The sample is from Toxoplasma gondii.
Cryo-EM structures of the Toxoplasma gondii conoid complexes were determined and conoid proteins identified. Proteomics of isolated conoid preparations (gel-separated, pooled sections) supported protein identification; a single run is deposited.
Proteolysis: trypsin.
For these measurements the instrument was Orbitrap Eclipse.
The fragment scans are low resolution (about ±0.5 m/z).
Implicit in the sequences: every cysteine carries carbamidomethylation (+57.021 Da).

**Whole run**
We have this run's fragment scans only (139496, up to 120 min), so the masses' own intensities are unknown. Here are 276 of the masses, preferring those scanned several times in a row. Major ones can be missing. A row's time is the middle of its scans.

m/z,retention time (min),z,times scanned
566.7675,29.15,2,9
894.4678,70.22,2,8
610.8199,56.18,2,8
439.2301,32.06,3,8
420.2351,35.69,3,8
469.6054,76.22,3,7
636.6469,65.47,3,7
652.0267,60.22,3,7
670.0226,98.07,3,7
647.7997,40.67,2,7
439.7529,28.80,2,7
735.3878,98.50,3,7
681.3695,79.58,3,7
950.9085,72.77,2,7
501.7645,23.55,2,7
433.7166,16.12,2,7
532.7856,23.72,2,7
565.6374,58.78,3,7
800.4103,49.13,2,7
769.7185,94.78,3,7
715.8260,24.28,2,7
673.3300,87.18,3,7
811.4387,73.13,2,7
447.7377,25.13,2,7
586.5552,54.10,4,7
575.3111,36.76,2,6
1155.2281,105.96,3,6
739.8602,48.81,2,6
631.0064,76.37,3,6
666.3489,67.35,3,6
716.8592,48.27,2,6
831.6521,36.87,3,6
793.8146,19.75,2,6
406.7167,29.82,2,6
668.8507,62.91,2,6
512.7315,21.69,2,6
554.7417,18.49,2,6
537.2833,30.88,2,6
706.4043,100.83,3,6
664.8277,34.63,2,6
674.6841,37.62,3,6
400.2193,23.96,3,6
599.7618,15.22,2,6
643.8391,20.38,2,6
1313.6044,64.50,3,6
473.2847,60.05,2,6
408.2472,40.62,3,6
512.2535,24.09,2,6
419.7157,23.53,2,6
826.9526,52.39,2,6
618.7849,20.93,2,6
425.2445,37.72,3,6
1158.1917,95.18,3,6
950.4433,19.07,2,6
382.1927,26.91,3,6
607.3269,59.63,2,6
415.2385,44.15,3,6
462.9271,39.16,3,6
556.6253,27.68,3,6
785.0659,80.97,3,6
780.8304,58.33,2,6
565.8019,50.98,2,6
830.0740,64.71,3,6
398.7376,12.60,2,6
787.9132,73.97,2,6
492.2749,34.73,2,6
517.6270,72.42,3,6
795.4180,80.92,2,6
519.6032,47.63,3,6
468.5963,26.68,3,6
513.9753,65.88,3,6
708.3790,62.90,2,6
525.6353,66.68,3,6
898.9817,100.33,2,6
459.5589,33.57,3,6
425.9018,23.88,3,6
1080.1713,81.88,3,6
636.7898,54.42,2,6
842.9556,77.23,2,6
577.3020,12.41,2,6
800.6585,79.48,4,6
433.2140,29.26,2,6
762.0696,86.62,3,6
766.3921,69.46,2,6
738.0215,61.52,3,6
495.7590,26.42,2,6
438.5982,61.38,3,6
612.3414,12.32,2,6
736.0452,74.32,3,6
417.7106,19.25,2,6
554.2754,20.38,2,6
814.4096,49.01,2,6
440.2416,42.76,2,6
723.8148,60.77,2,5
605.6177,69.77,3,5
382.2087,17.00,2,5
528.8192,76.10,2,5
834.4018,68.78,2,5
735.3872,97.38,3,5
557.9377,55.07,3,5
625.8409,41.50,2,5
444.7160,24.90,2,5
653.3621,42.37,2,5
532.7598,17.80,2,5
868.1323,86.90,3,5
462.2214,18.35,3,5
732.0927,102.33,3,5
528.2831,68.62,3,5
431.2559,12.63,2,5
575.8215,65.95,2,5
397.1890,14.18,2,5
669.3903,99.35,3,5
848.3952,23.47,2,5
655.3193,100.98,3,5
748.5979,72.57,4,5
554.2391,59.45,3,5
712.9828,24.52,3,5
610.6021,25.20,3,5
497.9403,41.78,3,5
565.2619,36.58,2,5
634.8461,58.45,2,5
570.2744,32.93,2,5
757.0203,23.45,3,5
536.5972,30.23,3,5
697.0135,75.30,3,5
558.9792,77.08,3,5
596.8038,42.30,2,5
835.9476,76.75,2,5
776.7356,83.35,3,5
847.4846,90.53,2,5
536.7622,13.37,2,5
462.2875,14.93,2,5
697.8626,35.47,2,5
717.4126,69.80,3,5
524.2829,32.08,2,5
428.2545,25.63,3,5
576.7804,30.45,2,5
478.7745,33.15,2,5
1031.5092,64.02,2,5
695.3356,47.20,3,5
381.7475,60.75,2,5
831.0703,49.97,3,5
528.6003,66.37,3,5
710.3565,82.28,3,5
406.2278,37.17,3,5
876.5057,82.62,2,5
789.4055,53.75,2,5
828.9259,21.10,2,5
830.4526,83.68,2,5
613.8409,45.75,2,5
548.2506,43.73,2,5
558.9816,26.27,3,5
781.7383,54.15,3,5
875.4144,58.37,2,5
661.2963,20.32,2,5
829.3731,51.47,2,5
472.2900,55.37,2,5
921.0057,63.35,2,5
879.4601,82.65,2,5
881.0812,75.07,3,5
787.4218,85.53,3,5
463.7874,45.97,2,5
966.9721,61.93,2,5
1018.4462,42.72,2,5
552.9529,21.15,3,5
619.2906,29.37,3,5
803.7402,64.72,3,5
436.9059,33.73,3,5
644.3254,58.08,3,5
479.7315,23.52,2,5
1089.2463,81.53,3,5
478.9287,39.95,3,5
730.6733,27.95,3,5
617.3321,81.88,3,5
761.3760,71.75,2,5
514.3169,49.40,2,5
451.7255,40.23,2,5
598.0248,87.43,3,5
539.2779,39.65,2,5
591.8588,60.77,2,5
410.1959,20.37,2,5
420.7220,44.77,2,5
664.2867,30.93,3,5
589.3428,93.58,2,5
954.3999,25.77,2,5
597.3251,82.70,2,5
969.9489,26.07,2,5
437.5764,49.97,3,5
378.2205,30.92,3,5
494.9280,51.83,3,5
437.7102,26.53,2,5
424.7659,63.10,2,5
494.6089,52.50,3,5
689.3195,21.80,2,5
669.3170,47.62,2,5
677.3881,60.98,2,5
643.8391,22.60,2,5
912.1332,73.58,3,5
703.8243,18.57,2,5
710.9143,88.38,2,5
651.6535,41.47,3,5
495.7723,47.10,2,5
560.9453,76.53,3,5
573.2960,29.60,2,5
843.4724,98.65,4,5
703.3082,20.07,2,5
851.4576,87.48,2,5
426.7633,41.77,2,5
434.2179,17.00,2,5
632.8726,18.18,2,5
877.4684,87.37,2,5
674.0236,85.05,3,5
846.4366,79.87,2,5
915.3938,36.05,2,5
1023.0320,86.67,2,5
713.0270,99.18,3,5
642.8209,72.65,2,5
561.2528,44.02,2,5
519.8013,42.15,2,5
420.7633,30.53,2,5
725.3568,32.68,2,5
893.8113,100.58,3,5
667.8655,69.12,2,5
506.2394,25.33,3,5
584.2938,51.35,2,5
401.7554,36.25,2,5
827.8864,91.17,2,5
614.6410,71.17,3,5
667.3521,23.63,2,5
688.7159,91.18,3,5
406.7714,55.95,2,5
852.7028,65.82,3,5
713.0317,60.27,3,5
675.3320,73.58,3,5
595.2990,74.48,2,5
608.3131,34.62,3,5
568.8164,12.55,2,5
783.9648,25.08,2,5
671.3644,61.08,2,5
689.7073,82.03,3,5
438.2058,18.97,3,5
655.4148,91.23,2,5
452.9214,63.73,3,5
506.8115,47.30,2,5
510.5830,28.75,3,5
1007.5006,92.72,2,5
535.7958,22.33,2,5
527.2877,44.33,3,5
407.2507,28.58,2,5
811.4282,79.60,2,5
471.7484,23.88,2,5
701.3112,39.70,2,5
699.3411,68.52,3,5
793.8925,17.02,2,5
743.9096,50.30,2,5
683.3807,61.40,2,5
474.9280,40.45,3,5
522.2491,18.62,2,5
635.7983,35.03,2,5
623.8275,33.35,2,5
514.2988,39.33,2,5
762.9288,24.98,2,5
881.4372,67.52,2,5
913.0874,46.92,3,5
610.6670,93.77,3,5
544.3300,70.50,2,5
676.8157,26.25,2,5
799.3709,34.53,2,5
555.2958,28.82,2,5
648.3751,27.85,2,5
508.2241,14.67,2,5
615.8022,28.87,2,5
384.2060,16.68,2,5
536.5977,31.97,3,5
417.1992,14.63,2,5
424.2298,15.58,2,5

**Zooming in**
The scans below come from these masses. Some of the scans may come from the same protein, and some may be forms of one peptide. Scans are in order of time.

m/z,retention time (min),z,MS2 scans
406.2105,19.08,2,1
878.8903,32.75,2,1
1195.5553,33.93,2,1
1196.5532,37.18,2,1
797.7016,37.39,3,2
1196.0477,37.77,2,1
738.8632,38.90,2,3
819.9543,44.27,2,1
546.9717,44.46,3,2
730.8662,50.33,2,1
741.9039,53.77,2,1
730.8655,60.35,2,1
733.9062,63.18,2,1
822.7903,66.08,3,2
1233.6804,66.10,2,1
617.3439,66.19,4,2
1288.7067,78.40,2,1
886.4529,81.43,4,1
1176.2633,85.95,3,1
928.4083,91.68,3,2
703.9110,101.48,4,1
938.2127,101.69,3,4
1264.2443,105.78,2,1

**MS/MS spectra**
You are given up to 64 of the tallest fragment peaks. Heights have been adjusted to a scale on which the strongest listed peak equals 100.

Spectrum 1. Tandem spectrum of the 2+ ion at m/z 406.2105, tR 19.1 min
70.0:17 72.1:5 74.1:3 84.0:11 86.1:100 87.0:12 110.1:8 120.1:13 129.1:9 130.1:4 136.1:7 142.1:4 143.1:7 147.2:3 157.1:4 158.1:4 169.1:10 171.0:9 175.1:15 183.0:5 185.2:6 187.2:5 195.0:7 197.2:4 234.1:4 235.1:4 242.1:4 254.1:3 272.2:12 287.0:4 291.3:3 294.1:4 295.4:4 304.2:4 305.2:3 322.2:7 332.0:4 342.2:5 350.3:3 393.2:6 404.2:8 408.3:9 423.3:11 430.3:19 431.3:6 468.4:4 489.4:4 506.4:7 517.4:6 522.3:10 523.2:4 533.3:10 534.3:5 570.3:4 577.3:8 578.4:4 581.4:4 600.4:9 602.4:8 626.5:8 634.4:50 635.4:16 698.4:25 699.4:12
Annotated peaks:
175.1	y1+ +R
322.2	y2+ +F
423.3	y3+ +T
570.3	y4+ +M[Oxidation]
698.4	y6+ +GA
171.0	b2+ +LG
242.1	b3+ +A
157.1	y1-H2O+
304.2	y2-H2O+
143.1	a2+
120.1	imm. F
699.4	y6+ isotope
Proposed peptide: LGAM[Oxidation]TFR
Confidence in the match: 99%

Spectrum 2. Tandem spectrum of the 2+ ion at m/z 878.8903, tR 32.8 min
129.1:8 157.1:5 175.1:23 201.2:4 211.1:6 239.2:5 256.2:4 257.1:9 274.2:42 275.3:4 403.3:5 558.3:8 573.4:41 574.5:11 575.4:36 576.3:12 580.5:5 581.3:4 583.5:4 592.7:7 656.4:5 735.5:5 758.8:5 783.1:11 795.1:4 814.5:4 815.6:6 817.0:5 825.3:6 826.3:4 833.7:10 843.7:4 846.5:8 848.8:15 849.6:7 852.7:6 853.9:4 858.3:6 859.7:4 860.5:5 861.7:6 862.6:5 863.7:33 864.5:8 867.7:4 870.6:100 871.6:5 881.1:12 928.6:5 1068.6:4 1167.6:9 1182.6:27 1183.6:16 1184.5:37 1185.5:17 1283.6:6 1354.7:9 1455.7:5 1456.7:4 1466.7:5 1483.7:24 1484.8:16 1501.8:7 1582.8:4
Annotated peaks:
175.1	y1+ +R
274.2	y2+ +V
573.4	y5+ +VAE
1182.6	y10+
1501.8	y13+ +FGD
575.4	b5+
735.5	b6+ +C
1184.5	b10+
1283.6	b11+ +V
1483.7	b13+ +AE
157.1	y1-H2O+
239.2	b2-NH3+
558.3	b5-NH3+
1167.6	b10-NH3+
1466.7	b13-NH3+
783.1	b14-H2O++
1455.7	a13+
1354.7	y12+ or b12+
574.5	y5+ isotope
576.3	b5+ isotope
1183.6	y10+ isotope
1185.5	b10+ isotope
1484.8	b13+ isotope
Proposed peptide: RVFGDCCSSDVAEVR
Confidence in the match: 99%

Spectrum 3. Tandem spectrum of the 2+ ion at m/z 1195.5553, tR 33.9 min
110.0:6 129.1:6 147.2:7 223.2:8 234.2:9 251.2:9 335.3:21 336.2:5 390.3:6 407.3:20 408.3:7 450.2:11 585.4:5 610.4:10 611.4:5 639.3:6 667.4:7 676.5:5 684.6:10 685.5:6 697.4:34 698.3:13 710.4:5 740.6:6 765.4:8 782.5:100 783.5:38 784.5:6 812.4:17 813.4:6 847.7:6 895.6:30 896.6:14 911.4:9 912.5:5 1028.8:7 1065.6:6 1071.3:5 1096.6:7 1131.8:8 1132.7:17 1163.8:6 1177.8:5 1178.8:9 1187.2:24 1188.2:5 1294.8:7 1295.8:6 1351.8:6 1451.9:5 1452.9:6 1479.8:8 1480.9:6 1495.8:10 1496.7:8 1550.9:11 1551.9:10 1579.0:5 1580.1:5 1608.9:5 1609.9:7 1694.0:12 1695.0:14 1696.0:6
Annotated peaks:
147.2	y1+ +K
234.2	y2+ +S
335.3	y3+ +T
450.2	y4+ +D
610.4	y5+ +C
697.4	y6+ +S
812.4	y7+ +D
911.4	y8+ +V
1096.6	y10+ +GQ
1495.8	y14+
1608.9	y15+ +I
251.2	b2+ +HL
407.3	b3+ +R
667.4	b5+ +PY
782.5	b6+ +D
895.6	b7+ +I
1294.8	b11+
1351.8	b12+ +G
676.5	b12++
1479.8	b13+ +Q
1579.0	b14+ +V
1694.0	b15+ +D
129.1	y1-H2O+
390.3	b3-NH3+
765.4	b6-NH3+
1163.8	b10-NH3+
223.2	a2+
1065.6	a9+
1451.9	a13+
1550.9	a14+
408.3	b3+ isotope
611.4	y5+ isotope
698.3	y6+ isotope
783.5	b6+ isotope
813.4	y7+ isotope
896.6	b7+ isotope
912.5	y8+ isotope
1295.8	b11+ isotope
1480.9	b13+ isotope
1496.7	y14+ isotope
1580.1	b14+ isotope
1695.0	b15+ isotope
Proposed peptide: HLRPYDIPTSNGQVDSCDTSK
Confidence in the match: 99%

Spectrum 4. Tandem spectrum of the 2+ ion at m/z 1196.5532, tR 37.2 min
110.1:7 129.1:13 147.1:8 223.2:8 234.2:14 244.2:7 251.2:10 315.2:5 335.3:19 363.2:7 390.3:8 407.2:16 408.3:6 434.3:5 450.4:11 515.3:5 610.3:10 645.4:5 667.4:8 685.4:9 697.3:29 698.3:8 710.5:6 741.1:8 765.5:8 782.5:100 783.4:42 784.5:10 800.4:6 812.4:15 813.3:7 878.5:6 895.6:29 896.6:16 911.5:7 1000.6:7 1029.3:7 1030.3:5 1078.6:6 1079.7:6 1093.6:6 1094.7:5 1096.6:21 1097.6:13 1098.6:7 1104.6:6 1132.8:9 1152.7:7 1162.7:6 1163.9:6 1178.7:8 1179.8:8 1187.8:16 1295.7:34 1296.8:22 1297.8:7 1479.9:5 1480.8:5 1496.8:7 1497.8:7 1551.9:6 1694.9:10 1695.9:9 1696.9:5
Annotated peaks:
147.1	y1+ +K
234.2	y2+ +S
335.3	y3+ +T
450.4	y4+ +D
610.3	y5+ +C
697.3	y6+ +S
812.4	y7+ +D
911.5	y8+ +V
1096.6	y10+ +GQ
1496.8	y14+
251.2	b2+ +HL
407.2	b3+ +R
667.4	b5+ +PY
782.5	b6+ +D
895.6	b7+ +I
1093.6	b9+ +PT
1295.7	b11+ +SN[Deamidated]
1480.8	b13+ +GQ
741.1	b13++
1694.9	b15+ +VD
129.1	y1-H2O+
1078.6	y10-H2O+
390.3	b3-NH3+
765.5	b6-NH3+
878.5	b7-NH3+
1162.7	b10-H2O+
223.2	a2+
1152.7	a10+
1551.9	a14+
408.3	b3+ isotope
698.3	y6+ isotope
783.4	b6+ isotope
813.3	y7+ isotope
896.6	b7+ isotope
1097.6	y10+ isotope
1163.9	b10-H2O+ isotope
1296.8	b11+ isotope
1497.8	y14+ isotope
1695.9	b15+ isotope
Proposed peptide: HLRPYDIPTSN[Deamidated]GQVDSCDTSK as its M+1 isotope
Confidence in the match: 90%

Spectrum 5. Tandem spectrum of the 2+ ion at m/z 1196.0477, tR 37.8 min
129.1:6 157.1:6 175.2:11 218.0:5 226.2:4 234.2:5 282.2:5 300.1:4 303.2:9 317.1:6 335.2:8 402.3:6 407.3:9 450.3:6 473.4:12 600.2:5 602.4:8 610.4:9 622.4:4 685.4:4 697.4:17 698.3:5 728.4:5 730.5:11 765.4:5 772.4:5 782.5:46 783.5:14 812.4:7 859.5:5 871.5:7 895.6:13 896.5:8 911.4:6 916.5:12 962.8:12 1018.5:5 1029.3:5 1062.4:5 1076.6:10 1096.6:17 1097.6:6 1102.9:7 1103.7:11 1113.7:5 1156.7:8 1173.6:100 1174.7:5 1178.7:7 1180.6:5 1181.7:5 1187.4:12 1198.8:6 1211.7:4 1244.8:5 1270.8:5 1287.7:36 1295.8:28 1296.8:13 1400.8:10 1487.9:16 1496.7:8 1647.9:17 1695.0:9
Compared with scan 3, the neutral mass is about 0.98 Da heavier. Shared peaks include that scan's y2+, y3+, y4+, y5+, y6+, y7+, y8+ and y10+.
Annotated peaks:
234.2	y2+ +SK
335.2	y3+ +T
450.3	y4+ +D
610.4	y5+ +C
697.4	y6+ +S
812.4	y7+ +D
911.4	y8+ +V
1096.6	y10+ +GQ
1211.7	y11+ +N[Deamidated]
1496.7	y14+ +PTS
407.3	b3+ +HLR
782.5	b6+ +PYD
895.6	b7+ +I
1180.6	b10+ +PTS
1295.8	b11+ +N[Deamidated]
1695.0	b15+
765.4	b6-NH3+
1076.6	b9-NH3+
1187.4	precursor-H2O++
698.3	y6+ isotope
783.5	b6+ isotope
896.5	b7+ isotope
1097.6	y10+ isotope
1296.8	b11+ isotope
Proposed peptide: HLRPYDIPTSN[Deamidated]GQVDSCDTSK
Confidence in the match: 98%

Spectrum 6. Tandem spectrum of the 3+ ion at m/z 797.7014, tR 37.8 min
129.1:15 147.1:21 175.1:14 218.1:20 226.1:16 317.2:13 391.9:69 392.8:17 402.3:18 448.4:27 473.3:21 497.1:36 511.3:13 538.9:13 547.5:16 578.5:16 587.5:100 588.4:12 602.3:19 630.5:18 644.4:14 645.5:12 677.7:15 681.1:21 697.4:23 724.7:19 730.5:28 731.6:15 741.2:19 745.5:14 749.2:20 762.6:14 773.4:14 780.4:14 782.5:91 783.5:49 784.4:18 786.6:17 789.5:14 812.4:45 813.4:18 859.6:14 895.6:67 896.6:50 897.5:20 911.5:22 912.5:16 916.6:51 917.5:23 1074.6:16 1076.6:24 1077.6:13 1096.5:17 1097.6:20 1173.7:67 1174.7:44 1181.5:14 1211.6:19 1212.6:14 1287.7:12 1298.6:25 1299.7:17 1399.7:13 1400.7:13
The same neutral mass as scan 5, at another charge and at about the same time. Shared peaks include scan 5's b6+, b7+, y6+, y7+, y8+, y10+ and y11+.
Annotated peaks:
147.1	y1+ +K
697.4	y6+
812.4	y7+ +D
911.5	y8+ +V
1096.5	y10+ +GQ
1211.6	y11+ +N[Deamidated]
1298.6	y12+ +S
1399.7	y13+ +T
782.5	b6+
391.9	b6++
895.6	b7+ +I
448.4	b7++
497.1	b8++ +P
547.5	b9++ +T
741.2	b13++
129.1	y1-H2O+
1076.6	b9-NH3+
749.2	y14++ or b20+++
783.5	b6+ isotope
813.4	y7+ isotope
912.5	y8+ isotope
1077.6	b9-NH3+ isotope
1212.6	y11+ isotope
1299.7	y12+ isotope
1400.7	y13+ isotope
Proposed peptide: HLRPYDIPTSN[Deamidated]GQVDSCDTSK
Confidence in the match: 90%

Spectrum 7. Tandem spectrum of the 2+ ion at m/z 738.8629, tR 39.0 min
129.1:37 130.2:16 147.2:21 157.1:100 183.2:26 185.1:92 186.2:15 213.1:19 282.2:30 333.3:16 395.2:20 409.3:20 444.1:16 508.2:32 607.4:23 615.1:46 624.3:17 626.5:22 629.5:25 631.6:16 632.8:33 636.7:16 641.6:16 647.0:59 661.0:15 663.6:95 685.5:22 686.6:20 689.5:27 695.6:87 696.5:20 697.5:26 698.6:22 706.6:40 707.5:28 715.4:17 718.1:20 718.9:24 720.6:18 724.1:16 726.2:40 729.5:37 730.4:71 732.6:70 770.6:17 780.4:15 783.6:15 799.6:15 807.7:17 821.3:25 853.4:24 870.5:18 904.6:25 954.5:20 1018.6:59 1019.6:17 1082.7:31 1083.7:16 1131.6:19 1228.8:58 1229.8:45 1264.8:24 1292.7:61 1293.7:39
Annotated peaks:
409.3	y3+ +M[Oxidation]SR
508.2	y4+ +V
607.4	y5+ +V
706.6	y6+ +V
821.3	y7+ +D
1082.7	y9+ +NM[Oxidation]
1292.7	y11+ +PI
647.0	y11++
695.6	y12++ +P
185.1	b2+ +SP
282.2	b3+ +P
395.2	b4+ +I
870.5	b8+
689.5	y6-NH3+
853.4	b8-NH3+
157.1	a2+
729.5	precursor-H2O++
1083.7	y9+ isotope
1293.7	y11+ isotope
Proposed peptide: SPPINM[Oxidation]DVVVM[Oxidation]SR
Confidence in the match: 99%

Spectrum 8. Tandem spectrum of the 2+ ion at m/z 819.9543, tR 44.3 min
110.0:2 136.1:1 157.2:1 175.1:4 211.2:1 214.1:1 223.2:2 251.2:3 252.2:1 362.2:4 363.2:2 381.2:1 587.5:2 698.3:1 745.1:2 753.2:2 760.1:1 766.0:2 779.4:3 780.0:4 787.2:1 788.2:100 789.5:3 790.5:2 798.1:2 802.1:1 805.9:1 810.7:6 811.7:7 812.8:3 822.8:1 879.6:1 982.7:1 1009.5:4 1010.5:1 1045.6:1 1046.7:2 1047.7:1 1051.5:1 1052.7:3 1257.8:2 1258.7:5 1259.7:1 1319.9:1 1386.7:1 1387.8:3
Annotated peaks:
175.1	y1+ +R
587.5	y11++
Proposed peptide: RVPISGPATPVLM[Oxidation]ER
Confidence in the match: 60%

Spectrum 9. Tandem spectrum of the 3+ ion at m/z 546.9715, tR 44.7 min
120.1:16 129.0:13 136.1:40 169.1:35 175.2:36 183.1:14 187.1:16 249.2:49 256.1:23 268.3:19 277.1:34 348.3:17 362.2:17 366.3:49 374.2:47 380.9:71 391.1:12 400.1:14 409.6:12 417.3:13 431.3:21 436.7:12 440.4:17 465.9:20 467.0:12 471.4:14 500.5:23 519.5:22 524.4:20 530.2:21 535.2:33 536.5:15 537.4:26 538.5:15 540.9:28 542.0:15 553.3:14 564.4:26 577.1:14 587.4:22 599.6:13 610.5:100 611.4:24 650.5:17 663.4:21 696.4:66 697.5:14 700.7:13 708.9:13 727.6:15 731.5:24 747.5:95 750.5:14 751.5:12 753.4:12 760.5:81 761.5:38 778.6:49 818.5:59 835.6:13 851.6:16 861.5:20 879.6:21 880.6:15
Annotated peaks:
175.2	y1+ +R
564.4	y4+ +LM[Oxidation]E
663.4	y5+ +V
760.5	y6+ +P
861.5	y7+ +T
587.4	y11++
277.1	b5++
610.5	b6+ +G
778.6	b8+ +PA
879.6	b9+ +T
440.4	b9++
380.9	y6++ or b8-H2O++
611.4	b6+ isotope
761.5	y6+ isotope
880.6	b9+ isotope
Proposed peptide: RVPISGPATPVLM[Oxidation]ER
Confidence in the match: 99%

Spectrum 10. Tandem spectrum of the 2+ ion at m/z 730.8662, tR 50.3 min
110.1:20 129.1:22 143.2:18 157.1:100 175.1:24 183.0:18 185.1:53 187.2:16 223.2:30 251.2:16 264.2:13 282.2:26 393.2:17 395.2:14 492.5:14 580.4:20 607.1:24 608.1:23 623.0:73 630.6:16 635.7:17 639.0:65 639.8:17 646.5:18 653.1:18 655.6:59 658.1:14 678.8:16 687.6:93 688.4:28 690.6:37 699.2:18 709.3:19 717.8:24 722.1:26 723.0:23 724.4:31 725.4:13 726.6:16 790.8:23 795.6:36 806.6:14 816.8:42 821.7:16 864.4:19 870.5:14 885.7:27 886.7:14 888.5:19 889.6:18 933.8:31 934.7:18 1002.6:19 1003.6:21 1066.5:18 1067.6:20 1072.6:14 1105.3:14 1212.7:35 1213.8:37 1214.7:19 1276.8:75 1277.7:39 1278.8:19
Against scan 7, this peptide measures about 15.99 Da lighter. The peaks in common include that scan's b2+, b3+, b4+ and b8+. Shifted by that mass: that scan's y3+ to 393.2, y4+ to 492.5, y6+ to 690.6, y9+ to 1066.5, y11+ to 1276.8.
Annotated peaks:
175.1	y1+ +R
393.2	y3+ +MS
492.5	y4+ +V
690.6	y6+ +VV
1066.5	y9+ +NM[Oxidation]D
1276.8	y11+ +PI
639.0	y11++
687.6	y12++ +P
185.1	b2+ +SP
282.2	b3+ +P
395.2	b4+ +I
870.5	b8+
264.2	b3-H2O+
157.1	a2+
722.1	precursor-H2O++
1277.7	y11+ isotope
Proposed peptide: SPPINM[Oxidation]DVVVMSR
Confidence in the match: 98%

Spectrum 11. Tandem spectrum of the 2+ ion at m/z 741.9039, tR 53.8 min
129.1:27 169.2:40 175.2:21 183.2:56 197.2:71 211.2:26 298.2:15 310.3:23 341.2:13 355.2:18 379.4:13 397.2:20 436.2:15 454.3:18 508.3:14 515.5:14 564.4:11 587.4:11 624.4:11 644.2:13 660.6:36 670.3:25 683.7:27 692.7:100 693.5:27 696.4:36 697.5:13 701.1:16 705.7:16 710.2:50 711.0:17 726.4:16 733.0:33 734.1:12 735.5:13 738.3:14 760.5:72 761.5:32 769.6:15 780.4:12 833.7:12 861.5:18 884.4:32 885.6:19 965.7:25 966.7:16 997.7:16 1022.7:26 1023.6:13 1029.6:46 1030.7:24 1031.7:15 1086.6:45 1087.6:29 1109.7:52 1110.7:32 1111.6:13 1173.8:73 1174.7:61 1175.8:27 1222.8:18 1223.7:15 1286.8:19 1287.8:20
Against scan 9, this peptide measures about 156.10 Da lighter. Recurring here: scan 9's y1+, y4+, y6+, y7+ and y11++. Moved by the same mass: that scan's b6+ to 454.3 (b5+ here).
Annotated peaks:
175.2	y1+ +R
564.4	y4+ +LM[Oxidation]E
760.5	y6+ +PV
861.5	y7+ +T
1029.6	y9+ +PA
515.5	y9++
1086.6	y10+ +G
1173.8	y11+ +S
587.4	y11++
1286.8	y12+ +I
692.7	y13++ +P
197.2	b2+ +VP
310.3	b3+ +I
397.2	b4+ +S
454.3	b5+ +G
379.4	b4-H2O+
436.2	b5-H2O+
169.2	a2+
733.0	precursor-H2O++
761.5	y6+ isotope
1030.7	y9+ isotope
1087.6	y10+ isotope
1174.7	y11+ isotope
Proposed peptide: VPISGPATPVLM[Oxidation]ER
Confidence in the match: 99%

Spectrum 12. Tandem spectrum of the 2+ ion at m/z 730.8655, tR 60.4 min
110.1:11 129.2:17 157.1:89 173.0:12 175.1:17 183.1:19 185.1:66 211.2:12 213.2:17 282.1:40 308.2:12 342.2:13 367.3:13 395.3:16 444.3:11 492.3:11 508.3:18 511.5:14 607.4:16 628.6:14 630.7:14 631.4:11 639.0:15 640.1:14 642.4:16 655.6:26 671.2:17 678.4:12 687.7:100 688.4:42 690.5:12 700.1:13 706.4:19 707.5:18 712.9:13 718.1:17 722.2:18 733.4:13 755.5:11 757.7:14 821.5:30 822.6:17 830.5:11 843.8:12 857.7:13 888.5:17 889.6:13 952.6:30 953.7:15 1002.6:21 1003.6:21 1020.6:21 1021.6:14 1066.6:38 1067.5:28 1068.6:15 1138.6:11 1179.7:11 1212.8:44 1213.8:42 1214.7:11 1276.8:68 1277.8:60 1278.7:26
Same precursor as scan 10, but 10 min later. A modification may sit on another residue here, which would move the fragments between the two sites. Shared peaks include scan 10's b2+, b3+, b4+, y1+, y9+, y11+, y11++ and y12++.
Annotated peaks:
175.1	y1+ +R
508.3	y4+ +VM[Oxidation]S
607.4	y5+ +V
706.4	y6+ +V
821.5	y7+ +D
952.6	y8+ +M
1066.6	y9+ +N
1179.7	y10+ +I
1276.8	y11+ +P
639.0	y11++
687.7	y12++ +P
185.1	b2+ +SP
282.1	b3+ +P
395.3	b4+ +I
755.5	b7+ +NMD
492.3	b5-NH3+
157.1	a2+
367.3	a4+
722.2	precursor-H2O++
822.6	y7+ isotope
953.7	y8+ isotope
1067.5	y9+ isotope
1277.8	y11+ isotope
Proposed peptide: SPPINMDVVVM[Oxidation]SR
Confidence in the match: 99%

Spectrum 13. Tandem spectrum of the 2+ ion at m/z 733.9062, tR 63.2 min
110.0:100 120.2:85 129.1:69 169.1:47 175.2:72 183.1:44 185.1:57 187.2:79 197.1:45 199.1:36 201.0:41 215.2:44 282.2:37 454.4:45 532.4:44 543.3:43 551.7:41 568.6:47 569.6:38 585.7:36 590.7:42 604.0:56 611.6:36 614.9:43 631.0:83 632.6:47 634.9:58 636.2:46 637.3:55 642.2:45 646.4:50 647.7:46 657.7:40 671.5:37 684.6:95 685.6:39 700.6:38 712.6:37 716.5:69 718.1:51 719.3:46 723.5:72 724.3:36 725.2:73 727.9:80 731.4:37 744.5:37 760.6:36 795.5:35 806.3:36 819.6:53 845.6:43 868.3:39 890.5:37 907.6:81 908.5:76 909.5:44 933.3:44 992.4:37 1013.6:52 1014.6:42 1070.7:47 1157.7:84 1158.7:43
Relative to scan 11, the neutral mass is about 16.00 Da lighter. Recurring here: that scan's b2+, b5+ and y1+. Moved by the same mass: that scan's y6+ to 744.5, y7+ to 845.6, y9+ to 1013.6, y10+ to 1070.7, y11+ to 1157.7.
Annotated peaks:
175.2	y1+ +R
744.5	y6+
845.6	y7+ +T
1013.6	y9+ +PA
1070.7	y10+ +G
1157.7	y11+ +S
684.6	y13++ +PI
197.1	b2+ +VP
454.4	b5+ +ISG
723.5	b8+ +PAT
169.1	a2+
282.2	a3+
725.2	precursor-H2O++
1014.6	y9+ isotope
1158.7	y11+ isotope
Proposed peptide: VPISGPATPVLMER
Confidence in the match: 99%

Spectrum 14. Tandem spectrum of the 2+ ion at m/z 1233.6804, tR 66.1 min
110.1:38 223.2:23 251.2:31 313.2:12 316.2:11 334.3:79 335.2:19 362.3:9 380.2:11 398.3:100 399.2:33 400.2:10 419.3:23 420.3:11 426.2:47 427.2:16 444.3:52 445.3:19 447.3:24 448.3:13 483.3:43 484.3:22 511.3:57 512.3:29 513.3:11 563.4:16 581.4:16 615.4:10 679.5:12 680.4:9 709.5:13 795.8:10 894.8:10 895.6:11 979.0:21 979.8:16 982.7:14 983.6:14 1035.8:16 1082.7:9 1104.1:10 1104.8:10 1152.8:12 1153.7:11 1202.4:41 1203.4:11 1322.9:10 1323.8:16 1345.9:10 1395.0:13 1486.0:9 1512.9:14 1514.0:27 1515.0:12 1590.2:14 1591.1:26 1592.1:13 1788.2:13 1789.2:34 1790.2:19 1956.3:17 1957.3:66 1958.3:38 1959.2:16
Annotated peaks:
444.3	y4+
581.4	y5+ +H
709.5	y6+ +Q
895.6	y8+ +SV
982.7	y9+ +S
1152.8	y11+ +AV
1322.9	y13+ +GL
1590.2	y16+ +PVA
795.8	y16++
1788.2	y18+ +PT
894.8	y18++
1956.3	y20+ +PA
398.3	b3+ +LM[Oxidation]H
511.3	b4+ +L
679.5	b6+ +PA
426.2	y4-H2O+
563.4	y5-H2O+
380.2	b3-H2O+
483.3	a4+
1104.1	b22++ or y22++
110.1	imm. H
399.2	b3+ isotope
427.2	y4-H2O+ isotope
445.3	y4+ isotope
1153.7	y11+ isotope
Proposed peptide: LM[Oxidation]HLPAPTPVAGLAVSSVQHPSLK
Confidence in the match: 99%

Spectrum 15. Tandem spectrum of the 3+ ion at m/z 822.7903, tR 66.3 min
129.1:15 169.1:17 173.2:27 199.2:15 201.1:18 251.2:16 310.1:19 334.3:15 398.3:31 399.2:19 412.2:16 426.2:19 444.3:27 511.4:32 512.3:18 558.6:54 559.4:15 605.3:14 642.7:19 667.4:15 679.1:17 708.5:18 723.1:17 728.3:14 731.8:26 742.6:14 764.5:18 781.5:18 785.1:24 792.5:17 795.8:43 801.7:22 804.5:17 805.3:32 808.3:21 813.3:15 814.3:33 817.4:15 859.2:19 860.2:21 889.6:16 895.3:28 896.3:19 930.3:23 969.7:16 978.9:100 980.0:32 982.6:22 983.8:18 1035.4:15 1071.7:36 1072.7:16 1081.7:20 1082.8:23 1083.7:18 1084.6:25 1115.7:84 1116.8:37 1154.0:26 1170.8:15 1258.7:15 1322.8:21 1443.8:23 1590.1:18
The same neutral mass as scan 14, in a different charge state and at about the same time. Shared peaks include scan 14's b3+, b4+, y4+, y9+, y13+ and y16++.
Annotated peaks:
444.3	y4+
982.6	y9+
1081.7	y10+ +V
1322.8	y13+ +GLA
795.8	y16++ +PVA
930.3	y19++ +APT
978.9	y20++ +P
1035.4	y21++ +L
398.3	b3+ +LM[Oxidation]H
511.4	b4+ +L
129.1	y1-H2O+
426.2	y4-H2O+
969.7	y20-H2O++
Proposed peptide: LM[Oxidation]HLPAPTPVAGLAVSSVQHPSLK
Confidence in the match: 90%

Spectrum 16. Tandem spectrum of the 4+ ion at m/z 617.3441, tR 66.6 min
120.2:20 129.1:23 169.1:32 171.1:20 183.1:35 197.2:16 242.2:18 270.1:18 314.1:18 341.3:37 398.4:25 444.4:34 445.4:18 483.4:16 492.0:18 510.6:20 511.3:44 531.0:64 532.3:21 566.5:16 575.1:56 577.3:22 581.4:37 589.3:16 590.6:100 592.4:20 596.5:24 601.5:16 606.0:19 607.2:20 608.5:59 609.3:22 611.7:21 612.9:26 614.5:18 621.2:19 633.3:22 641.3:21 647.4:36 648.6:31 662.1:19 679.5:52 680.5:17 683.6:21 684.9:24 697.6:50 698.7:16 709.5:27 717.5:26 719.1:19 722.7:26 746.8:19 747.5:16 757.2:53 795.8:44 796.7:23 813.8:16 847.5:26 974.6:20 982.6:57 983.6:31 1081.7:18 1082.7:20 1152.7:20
The same neutral mass as scan 14, at another charge. Recurring here: that scan's b4+, b6+, y4+, y5+, y6+, y9+, y11+ and y16++.
Annotated peaks:
444.4	y4+
581.4	y5+ +H
709.5	y6+ +Q
982.6	y9+ +SSV
492.0	y9++
1081.7	y10+ +V
1152.7	y11+ +A
633.3	y12++ +L
662.1	y13++ +G
697.6	y14++ +A
795.8	y16++ +PV
531.0	y16+++
398.4	b3+ +LM[Oxidation]H
511.3	b4+ +L
608.5	b5+ +P
679.5	b6+ +A
974.6	b9+ +PTP
601.5	b12++ +VAG
592.4	b12-H2O++
612.9	precursor-H2O++++
609.3	b5+ isotope
680.5	b6+ isotope
983.6	y9+ isotope
Proposed peptide: LM[Oxidation]HLPAPTPVAGLAVSSVQHPSLK
Confidence in the match: 99%

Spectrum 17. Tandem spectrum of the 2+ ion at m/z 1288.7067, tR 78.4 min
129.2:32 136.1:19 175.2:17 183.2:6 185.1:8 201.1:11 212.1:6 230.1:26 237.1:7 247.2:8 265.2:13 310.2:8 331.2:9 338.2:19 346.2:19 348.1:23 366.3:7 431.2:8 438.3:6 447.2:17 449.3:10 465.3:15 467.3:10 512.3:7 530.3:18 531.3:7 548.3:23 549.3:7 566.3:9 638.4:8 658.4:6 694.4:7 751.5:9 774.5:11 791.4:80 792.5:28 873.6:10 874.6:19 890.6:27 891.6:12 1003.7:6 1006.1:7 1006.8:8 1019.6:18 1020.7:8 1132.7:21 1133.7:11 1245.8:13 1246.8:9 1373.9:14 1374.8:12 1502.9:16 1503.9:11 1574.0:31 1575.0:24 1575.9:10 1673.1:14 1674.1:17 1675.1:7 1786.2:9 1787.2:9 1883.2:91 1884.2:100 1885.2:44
Annotated peaks:
175.2	y1+ +R
338.2	y2+ +Y
467.3	y3+ +E
791.4	y6+ +PQV
890.6	y7+ +V
1019.6	y8+ +E
1132.7	y9+ +I
1245.8	y10+ +I
1373.9	y11+ +Q
1502.9	y12+ +E
1574.0	y13+ +A
1673.1	y14+ +V
1883.2	y16+ +PI
201.1	b2+ +VT
465.3	b4+ +YT
1003.7	b9+
449.3	y3-H2O+
873.6	y7-NH3+
183.2	b2-H2O+
346.2	b3-H2O+
447.2	b4-H2O+
548.3	b5-H2O+ or y4-H2O+
566.3	b5+ or y4+
774.5	b7-NH3+ or y6-NH3+
1786.2	b16+ or y15+
136.1	imm. Y
792.5	y6+ isotope
891.6	y7+ isotope
1020.7	y8+ isotope
1133.7	y9+ isotope
1246.8	y10+ isotope
1374.8	y11+ isotope
1503.9	y12+ isotope
1575.0	y13+ isotope
1674.1	y14+ isotope
1884.2	y16+ isotope
Proposed peptide: VTYTTKPIVAEQIIEVPQVEYR
Confidence in the match: 99%

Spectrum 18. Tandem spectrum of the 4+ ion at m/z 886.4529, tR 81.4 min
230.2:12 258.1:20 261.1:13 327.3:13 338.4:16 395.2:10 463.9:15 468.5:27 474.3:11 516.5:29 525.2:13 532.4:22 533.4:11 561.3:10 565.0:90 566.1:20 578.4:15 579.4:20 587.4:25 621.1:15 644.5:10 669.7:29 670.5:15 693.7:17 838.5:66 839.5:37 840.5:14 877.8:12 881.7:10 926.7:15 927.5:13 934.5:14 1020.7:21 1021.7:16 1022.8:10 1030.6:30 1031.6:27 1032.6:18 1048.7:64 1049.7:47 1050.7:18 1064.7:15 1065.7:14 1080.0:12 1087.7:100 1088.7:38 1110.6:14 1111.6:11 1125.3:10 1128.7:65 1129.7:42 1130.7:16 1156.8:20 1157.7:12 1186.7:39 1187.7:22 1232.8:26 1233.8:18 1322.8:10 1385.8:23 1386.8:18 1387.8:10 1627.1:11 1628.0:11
Annotated peaks:
934.5	y8+
516.5	y9++ +P
1128.7	y10+ +P
565.0	y10++
1385.8	y12+ +PC
693.7	y12++
578.4	b5+
338.4	b6++ +P
838.5	b7+ +Y
468.5	b8++ +P
1048.7	b9+ +L
1232.8	b11+ +PS
1627.1	b15+
1080.0	b20++
230.2	y2-H2O+
1110.6	y10-H2O+
561.3	b5-NH3+
1030.6	b9-H2O+
1020.7	a9+
839.5	b7+ isotope
1049.7	b9+ isotope
1129.7	y10+ isotope
1233.8	b11+ isotope
1386.8	y12+ isotope
1628.0	b15+ isotope
Proposed peptide: RPQPVPYPLPSPPSLPTM[Oxidation]VSPCPPPEAM[Oxidation]IETK
Confidence in the match: 90%

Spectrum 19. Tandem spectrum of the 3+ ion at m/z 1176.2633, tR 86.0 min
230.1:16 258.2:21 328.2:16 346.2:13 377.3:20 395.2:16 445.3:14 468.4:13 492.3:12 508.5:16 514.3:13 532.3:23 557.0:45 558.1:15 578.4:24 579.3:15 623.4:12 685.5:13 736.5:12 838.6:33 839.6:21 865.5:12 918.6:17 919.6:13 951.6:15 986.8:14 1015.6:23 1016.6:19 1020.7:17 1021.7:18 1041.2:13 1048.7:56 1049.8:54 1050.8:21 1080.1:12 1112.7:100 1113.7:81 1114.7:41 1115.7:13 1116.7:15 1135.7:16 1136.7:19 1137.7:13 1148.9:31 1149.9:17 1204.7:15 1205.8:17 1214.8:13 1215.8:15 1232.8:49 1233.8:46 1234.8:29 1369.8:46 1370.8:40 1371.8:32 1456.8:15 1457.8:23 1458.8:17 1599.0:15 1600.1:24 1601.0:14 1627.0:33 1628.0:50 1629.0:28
Compared with scan 18, the neutral mass is about 16.01 Da lighter. Recurring here: scan 18's b5+, b7+, b8++, b9+, b11+, b15+ and b20++. Moved by the same mass, divided by the ion's charge: that scan's y8+ to 918.6, y9++ to 508.5, y10+ to 1112.7, y10++ to 557.0, y12+ to 1369.8.
Annotated peaks:
377.3	y3+ +ETK
918.6	y8+
1015.6	y9+ +P
508.5	y9++
1112.7	y10+ +P
557.0	y10++
1369.8	y12+ +PC
685.5	y12++
1456.8	y13+ +S
578.4	b5+
838.6	b7+ +PY
468.4	b8++ +P
1048.7	b9+ +L
1232.8	b11+ +PS
1627.0	b15+
986.8	b18++ +PTM[Oxidation]
1080.1	b20++ +VS
1214.8	b11-H2O+
1215.8	b11-NH3+
1020.7	a9+
1599.0	a15+
839.6	b7+ isotope
1113.7	y10+ isotope
1233.8	b11+ isotope
1370.8	y12+ isotope
Proposed peptide: RPQPVPYPLPSPPSLPTM[Oxidation]VSPCPPPEAMIETK
Confidence in the match: 90%

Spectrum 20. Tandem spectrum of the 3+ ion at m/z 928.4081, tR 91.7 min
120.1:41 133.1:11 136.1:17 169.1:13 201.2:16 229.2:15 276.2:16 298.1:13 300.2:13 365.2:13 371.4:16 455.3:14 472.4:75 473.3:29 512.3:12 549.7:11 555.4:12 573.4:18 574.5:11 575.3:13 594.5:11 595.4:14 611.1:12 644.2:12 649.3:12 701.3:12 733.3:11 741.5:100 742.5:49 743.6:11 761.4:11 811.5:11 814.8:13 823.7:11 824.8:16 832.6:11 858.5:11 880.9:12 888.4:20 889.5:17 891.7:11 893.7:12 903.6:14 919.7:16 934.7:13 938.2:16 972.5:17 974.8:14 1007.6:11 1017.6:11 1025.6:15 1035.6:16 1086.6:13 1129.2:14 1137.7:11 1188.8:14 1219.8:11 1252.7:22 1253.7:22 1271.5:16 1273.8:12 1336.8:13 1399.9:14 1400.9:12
Annotated peaks:
276.2	y2+ +EK
472.4	y4+ +PV
573.4	y5+ +T
644.2	y6+ +A
741.5	y7+ +P
371.4	y7++
888.4	y8+ +M[Oxidation]
1035.6	y9+ +F
1252.7	y11+ +GC
229.2	b2+ +EV
300.2	b3+ +A
938.2	b8+
1271.5	b11+ +M[Oxidation]EG
455.3	y4-NH3+
555.4	y5-H2O+
1017.6	y9-H2O+
201.2	a2+
120.1	imm. F
136.1	imm. Y
473.3	y4+ isotope
742.5	y7+ isotope
1253.7	y11+ isotope
Proposed peptide: EVAYCDSLM[Oxidation]EGLFGCFM[Oxidation]PATPVEK
Confidence in the match: 99%

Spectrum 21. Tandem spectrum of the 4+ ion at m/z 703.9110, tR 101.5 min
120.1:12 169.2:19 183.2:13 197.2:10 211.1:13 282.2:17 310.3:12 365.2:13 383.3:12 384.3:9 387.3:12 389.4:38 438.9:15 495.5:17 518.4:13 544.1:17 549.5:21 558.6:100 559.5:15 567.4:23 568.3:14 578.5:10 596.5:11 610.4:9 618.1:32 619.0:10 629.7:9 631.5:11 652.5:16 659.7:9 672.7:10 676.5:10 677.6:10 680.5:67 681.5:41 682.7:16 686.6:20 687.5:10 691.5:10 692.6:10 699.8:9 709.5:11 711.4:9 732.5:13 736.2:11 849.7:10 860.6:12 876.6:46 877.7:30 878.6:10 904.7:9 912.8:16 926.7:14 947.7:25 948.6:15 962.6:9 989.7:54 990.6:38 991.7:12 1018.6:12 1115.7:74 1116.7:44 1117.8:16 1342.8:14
Annotated peaks:
518.4	y4+
631.5	y5+ +L
732.5	y6+ +T
860.6	y7+ +Q
947.7	y8+ +S
1018.6	y9+ +A
1115.7	y10+ +P
558.6	y10++
1342.8	y13+ +GGL
912.8	y18++
567.4	b5+
680.5	b6+ +I
389.4	b7++ +P
876.6	b8+ +V
438.9	b8++
989.7	b9+ +L
495.5	b9++
544.1	b10++ +P
686.6	b13++ +LAT
736.2	b14++ +V
849.7	b17++ +GGL
387.3	y3-H2O+
652.5	a6+
699.8	precursor-H2O++++
877.7	b8+ isotope
948.6	y8+ isotope
990.6	b9+ isotope
1116.7	y10+ isotope
Proposed peptide: ERLPAIPVLPLATVGGLPASQTLIEEK
Confidence in the match: 99%

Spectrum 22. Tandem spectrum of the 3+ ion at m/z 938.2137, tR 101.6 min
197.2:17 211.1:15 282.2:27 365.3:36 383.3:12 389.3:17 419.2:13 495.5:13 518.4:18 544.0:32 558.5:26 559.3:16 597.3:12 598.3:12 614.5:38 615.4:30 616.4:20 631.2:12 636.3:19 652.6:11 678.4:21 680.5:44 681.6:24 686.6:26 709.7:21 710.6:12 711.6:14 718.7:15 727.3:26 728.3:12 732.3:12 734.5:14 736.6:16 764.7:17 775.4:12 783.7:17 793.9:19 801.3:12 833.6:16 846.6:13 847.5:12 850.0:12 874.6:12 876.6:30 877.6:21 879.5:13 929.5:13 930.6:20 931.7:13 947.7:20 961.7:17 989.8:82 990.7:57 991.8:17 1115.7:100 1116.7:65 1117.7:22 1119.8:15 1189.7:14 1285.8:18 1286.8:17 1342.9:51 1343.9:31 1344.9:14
Same neutral mass as scan 21, in a different charge state and at about the same time. The peaks in common include that scan's b9++, b10++, b13++, b17++, y4+, y8+, y10+ and y10++.
Annotated peaks:
518.4	y4+
947.7	y8+
1115.7	y10+ +PA
558.5	y10++
1285.8	y12+ +GL
680.5	b6+
389.3	b7++ +P
876.6	b8+ +V
989.8	b9+ +L
495.5	b9++
544.0	b10++ +P
686.6	b13++ +LAT
764.7	b15++ +VG
850.0	b17++ +GL
614.5	y5-NH3+
930.6	y8-NH3+
727.3	b14-H2O++
652.6	a6+
681.6	b6+ isotope
877.6	b8+ isotope
931.7	y8-NH3+ isotope
990.7	b9+ isotope
1116.7	y10+ isotope
1286.8	y12+ isotope
Proposed peptide: ERLPAIPVLPLATVGGLPASQTLIEEK
Confidence in the match: 99%

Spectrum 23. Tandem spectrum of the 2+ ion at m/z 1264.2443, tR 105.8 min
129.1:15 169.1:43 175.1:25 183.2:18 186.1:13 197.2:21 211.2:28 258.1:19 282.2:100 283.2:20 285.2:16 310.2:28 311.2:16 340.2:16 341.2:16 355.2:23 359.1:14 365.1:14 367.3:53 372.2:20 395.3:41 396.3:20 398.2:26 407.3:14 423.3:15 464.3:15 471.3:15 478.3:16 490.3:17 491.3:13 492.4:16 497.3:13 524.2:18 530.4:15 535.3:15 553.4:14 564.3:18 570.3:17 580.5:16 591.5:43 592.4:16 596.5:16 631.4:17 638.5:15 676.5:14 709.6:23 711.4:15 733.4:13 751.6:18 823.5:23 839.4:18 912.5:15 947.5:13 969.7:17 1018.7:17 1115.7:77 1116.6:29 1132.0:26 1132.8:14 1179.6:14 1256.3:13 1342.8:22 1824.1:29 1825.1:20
Relative to scan 21, the neutral mass is about 285.14 Da lighter. Shared peaks include scan 21's y5+, y8+, y10+, y13+ and y18++. Moved by the same mass: that scan's b5+ to 282.2 (b3+ here), b6+ to 395.3 (b4+ here), b8+ to 591.5 (b6+ here).
Annotated peaks:
631.4	y5+
947.5	y8+ +SQT
1115.7	y10+ +PA
1342.8	y13+ +GGL
1824.1	y18+
912.5	y18++
211.2	b2+ +LP
282.2	b3+ +A
395.3	b4+ +I
492.4	b5+ +P
591.5	b6+ +V
129.1	y1-H2O+
183.2	a2+
367.3	a4+
464.3	a5+
676.5	a7+
1018.7	y9+ or y20++
592.4	b6+ isotope
1116.6	y10+ isotope
1825.1	y18+ isotope
Proposed peptide: LPAIPVLPLATVGGLPASQTLIEEK
Confidence in the match: 90%

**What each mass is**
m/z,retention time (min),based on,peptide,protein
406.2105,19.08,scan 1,LGAM[Oxidation]TFR,ALV9
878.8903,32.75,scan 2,RVFGDCCSSDVAEVR,ALV9
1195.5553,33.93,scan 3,HLRPYDIPTSNGQVDSCDTSK,ALV9
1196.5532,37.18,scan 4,HLRPYDIPTSN[Deamidated]GQVDSCDTSK as its M+1 isotope,ALV9
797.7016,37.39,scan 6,HLRPYDIPTSN[Deamidated]GQVDSCDTSK,ALV9
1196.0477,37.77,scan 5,HLRPYDIPTSN[Deamidated]GQVDSCDTSK,ALV9
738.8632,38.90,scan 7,SPPINM[Oxidation]DVVVM[Oxidation]SR,ALV9
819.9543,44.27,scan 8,RVPISGPATPVLM[Oxidation]ER (uncertain),"ALV9, if the peptide is right"
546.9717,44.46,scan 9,RVPISGPATPVLM[Oxidation]ER,ALV9
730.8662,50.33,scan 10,SPPINM[Oxidation]DVVVMSR,ALV9
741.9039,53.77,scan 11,VPISGPATPVLM[Oxidation]ER,ALV9
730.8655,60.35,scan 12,SPPINMDVVVM[Oxidation]SR,ALV9
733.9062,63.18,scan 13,VPISGPATPVLMER,ALV9
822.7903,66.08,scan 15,LM[Oxidation]HLPAPTPVAGLAVSSVQHPSLK,ALV9
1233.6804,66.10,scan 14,LM[Oxidation]HLPAPTPVAGLAVSSVQHPSLK,ALV9
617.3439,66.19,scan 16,LM[Oxidation]HLPAPTPVAGLAVSSVQHPSLK,ALV9
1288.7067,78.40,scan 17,VTYTTKPIVAEQIIEVPQVEYR,ALV9
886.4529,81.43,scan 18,RPQPVPYPLPSPPSLPTM[Oxidation]VSPCPPPEAM[Oxidation]IETK,ALV9
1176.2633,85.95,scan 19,RPQPVPYPLPSPPSLPTM[Oxidation]VSPCPPPEAMIETK,ALV9
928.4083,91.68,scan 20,EVAYCDSLM[Oxidation]EGLFGCFM[Oxidation]PATPVEK,ALV9
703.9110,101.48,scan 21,ERLPAIPVLPLATVGGLPASQTLIEEK,ALV9
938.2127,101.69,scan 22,ERLPAIPVLPLATVGGLPASQTLIEEK,ALV9
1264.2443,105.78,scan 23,LPAIPVLPLATVGGLPASQTLIEEK,ALV9

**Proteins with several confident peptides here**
- Scans 1, 2, 3, 4, 5, 6, 7, 9, 10, 11, 12, 13, 14, 15, 16, 17, 18, 19, 20, 21, 22 and 23: 12 peptides of Alveolin domain containing intermediate filament IMC14 (ALV9, A0A125YGR4). These scans cover residues 13-61, 235-249, 253-276, 294-306, 315-329, 333-395 and 409-429 of its 733 residues. Scan 8 may belong here too.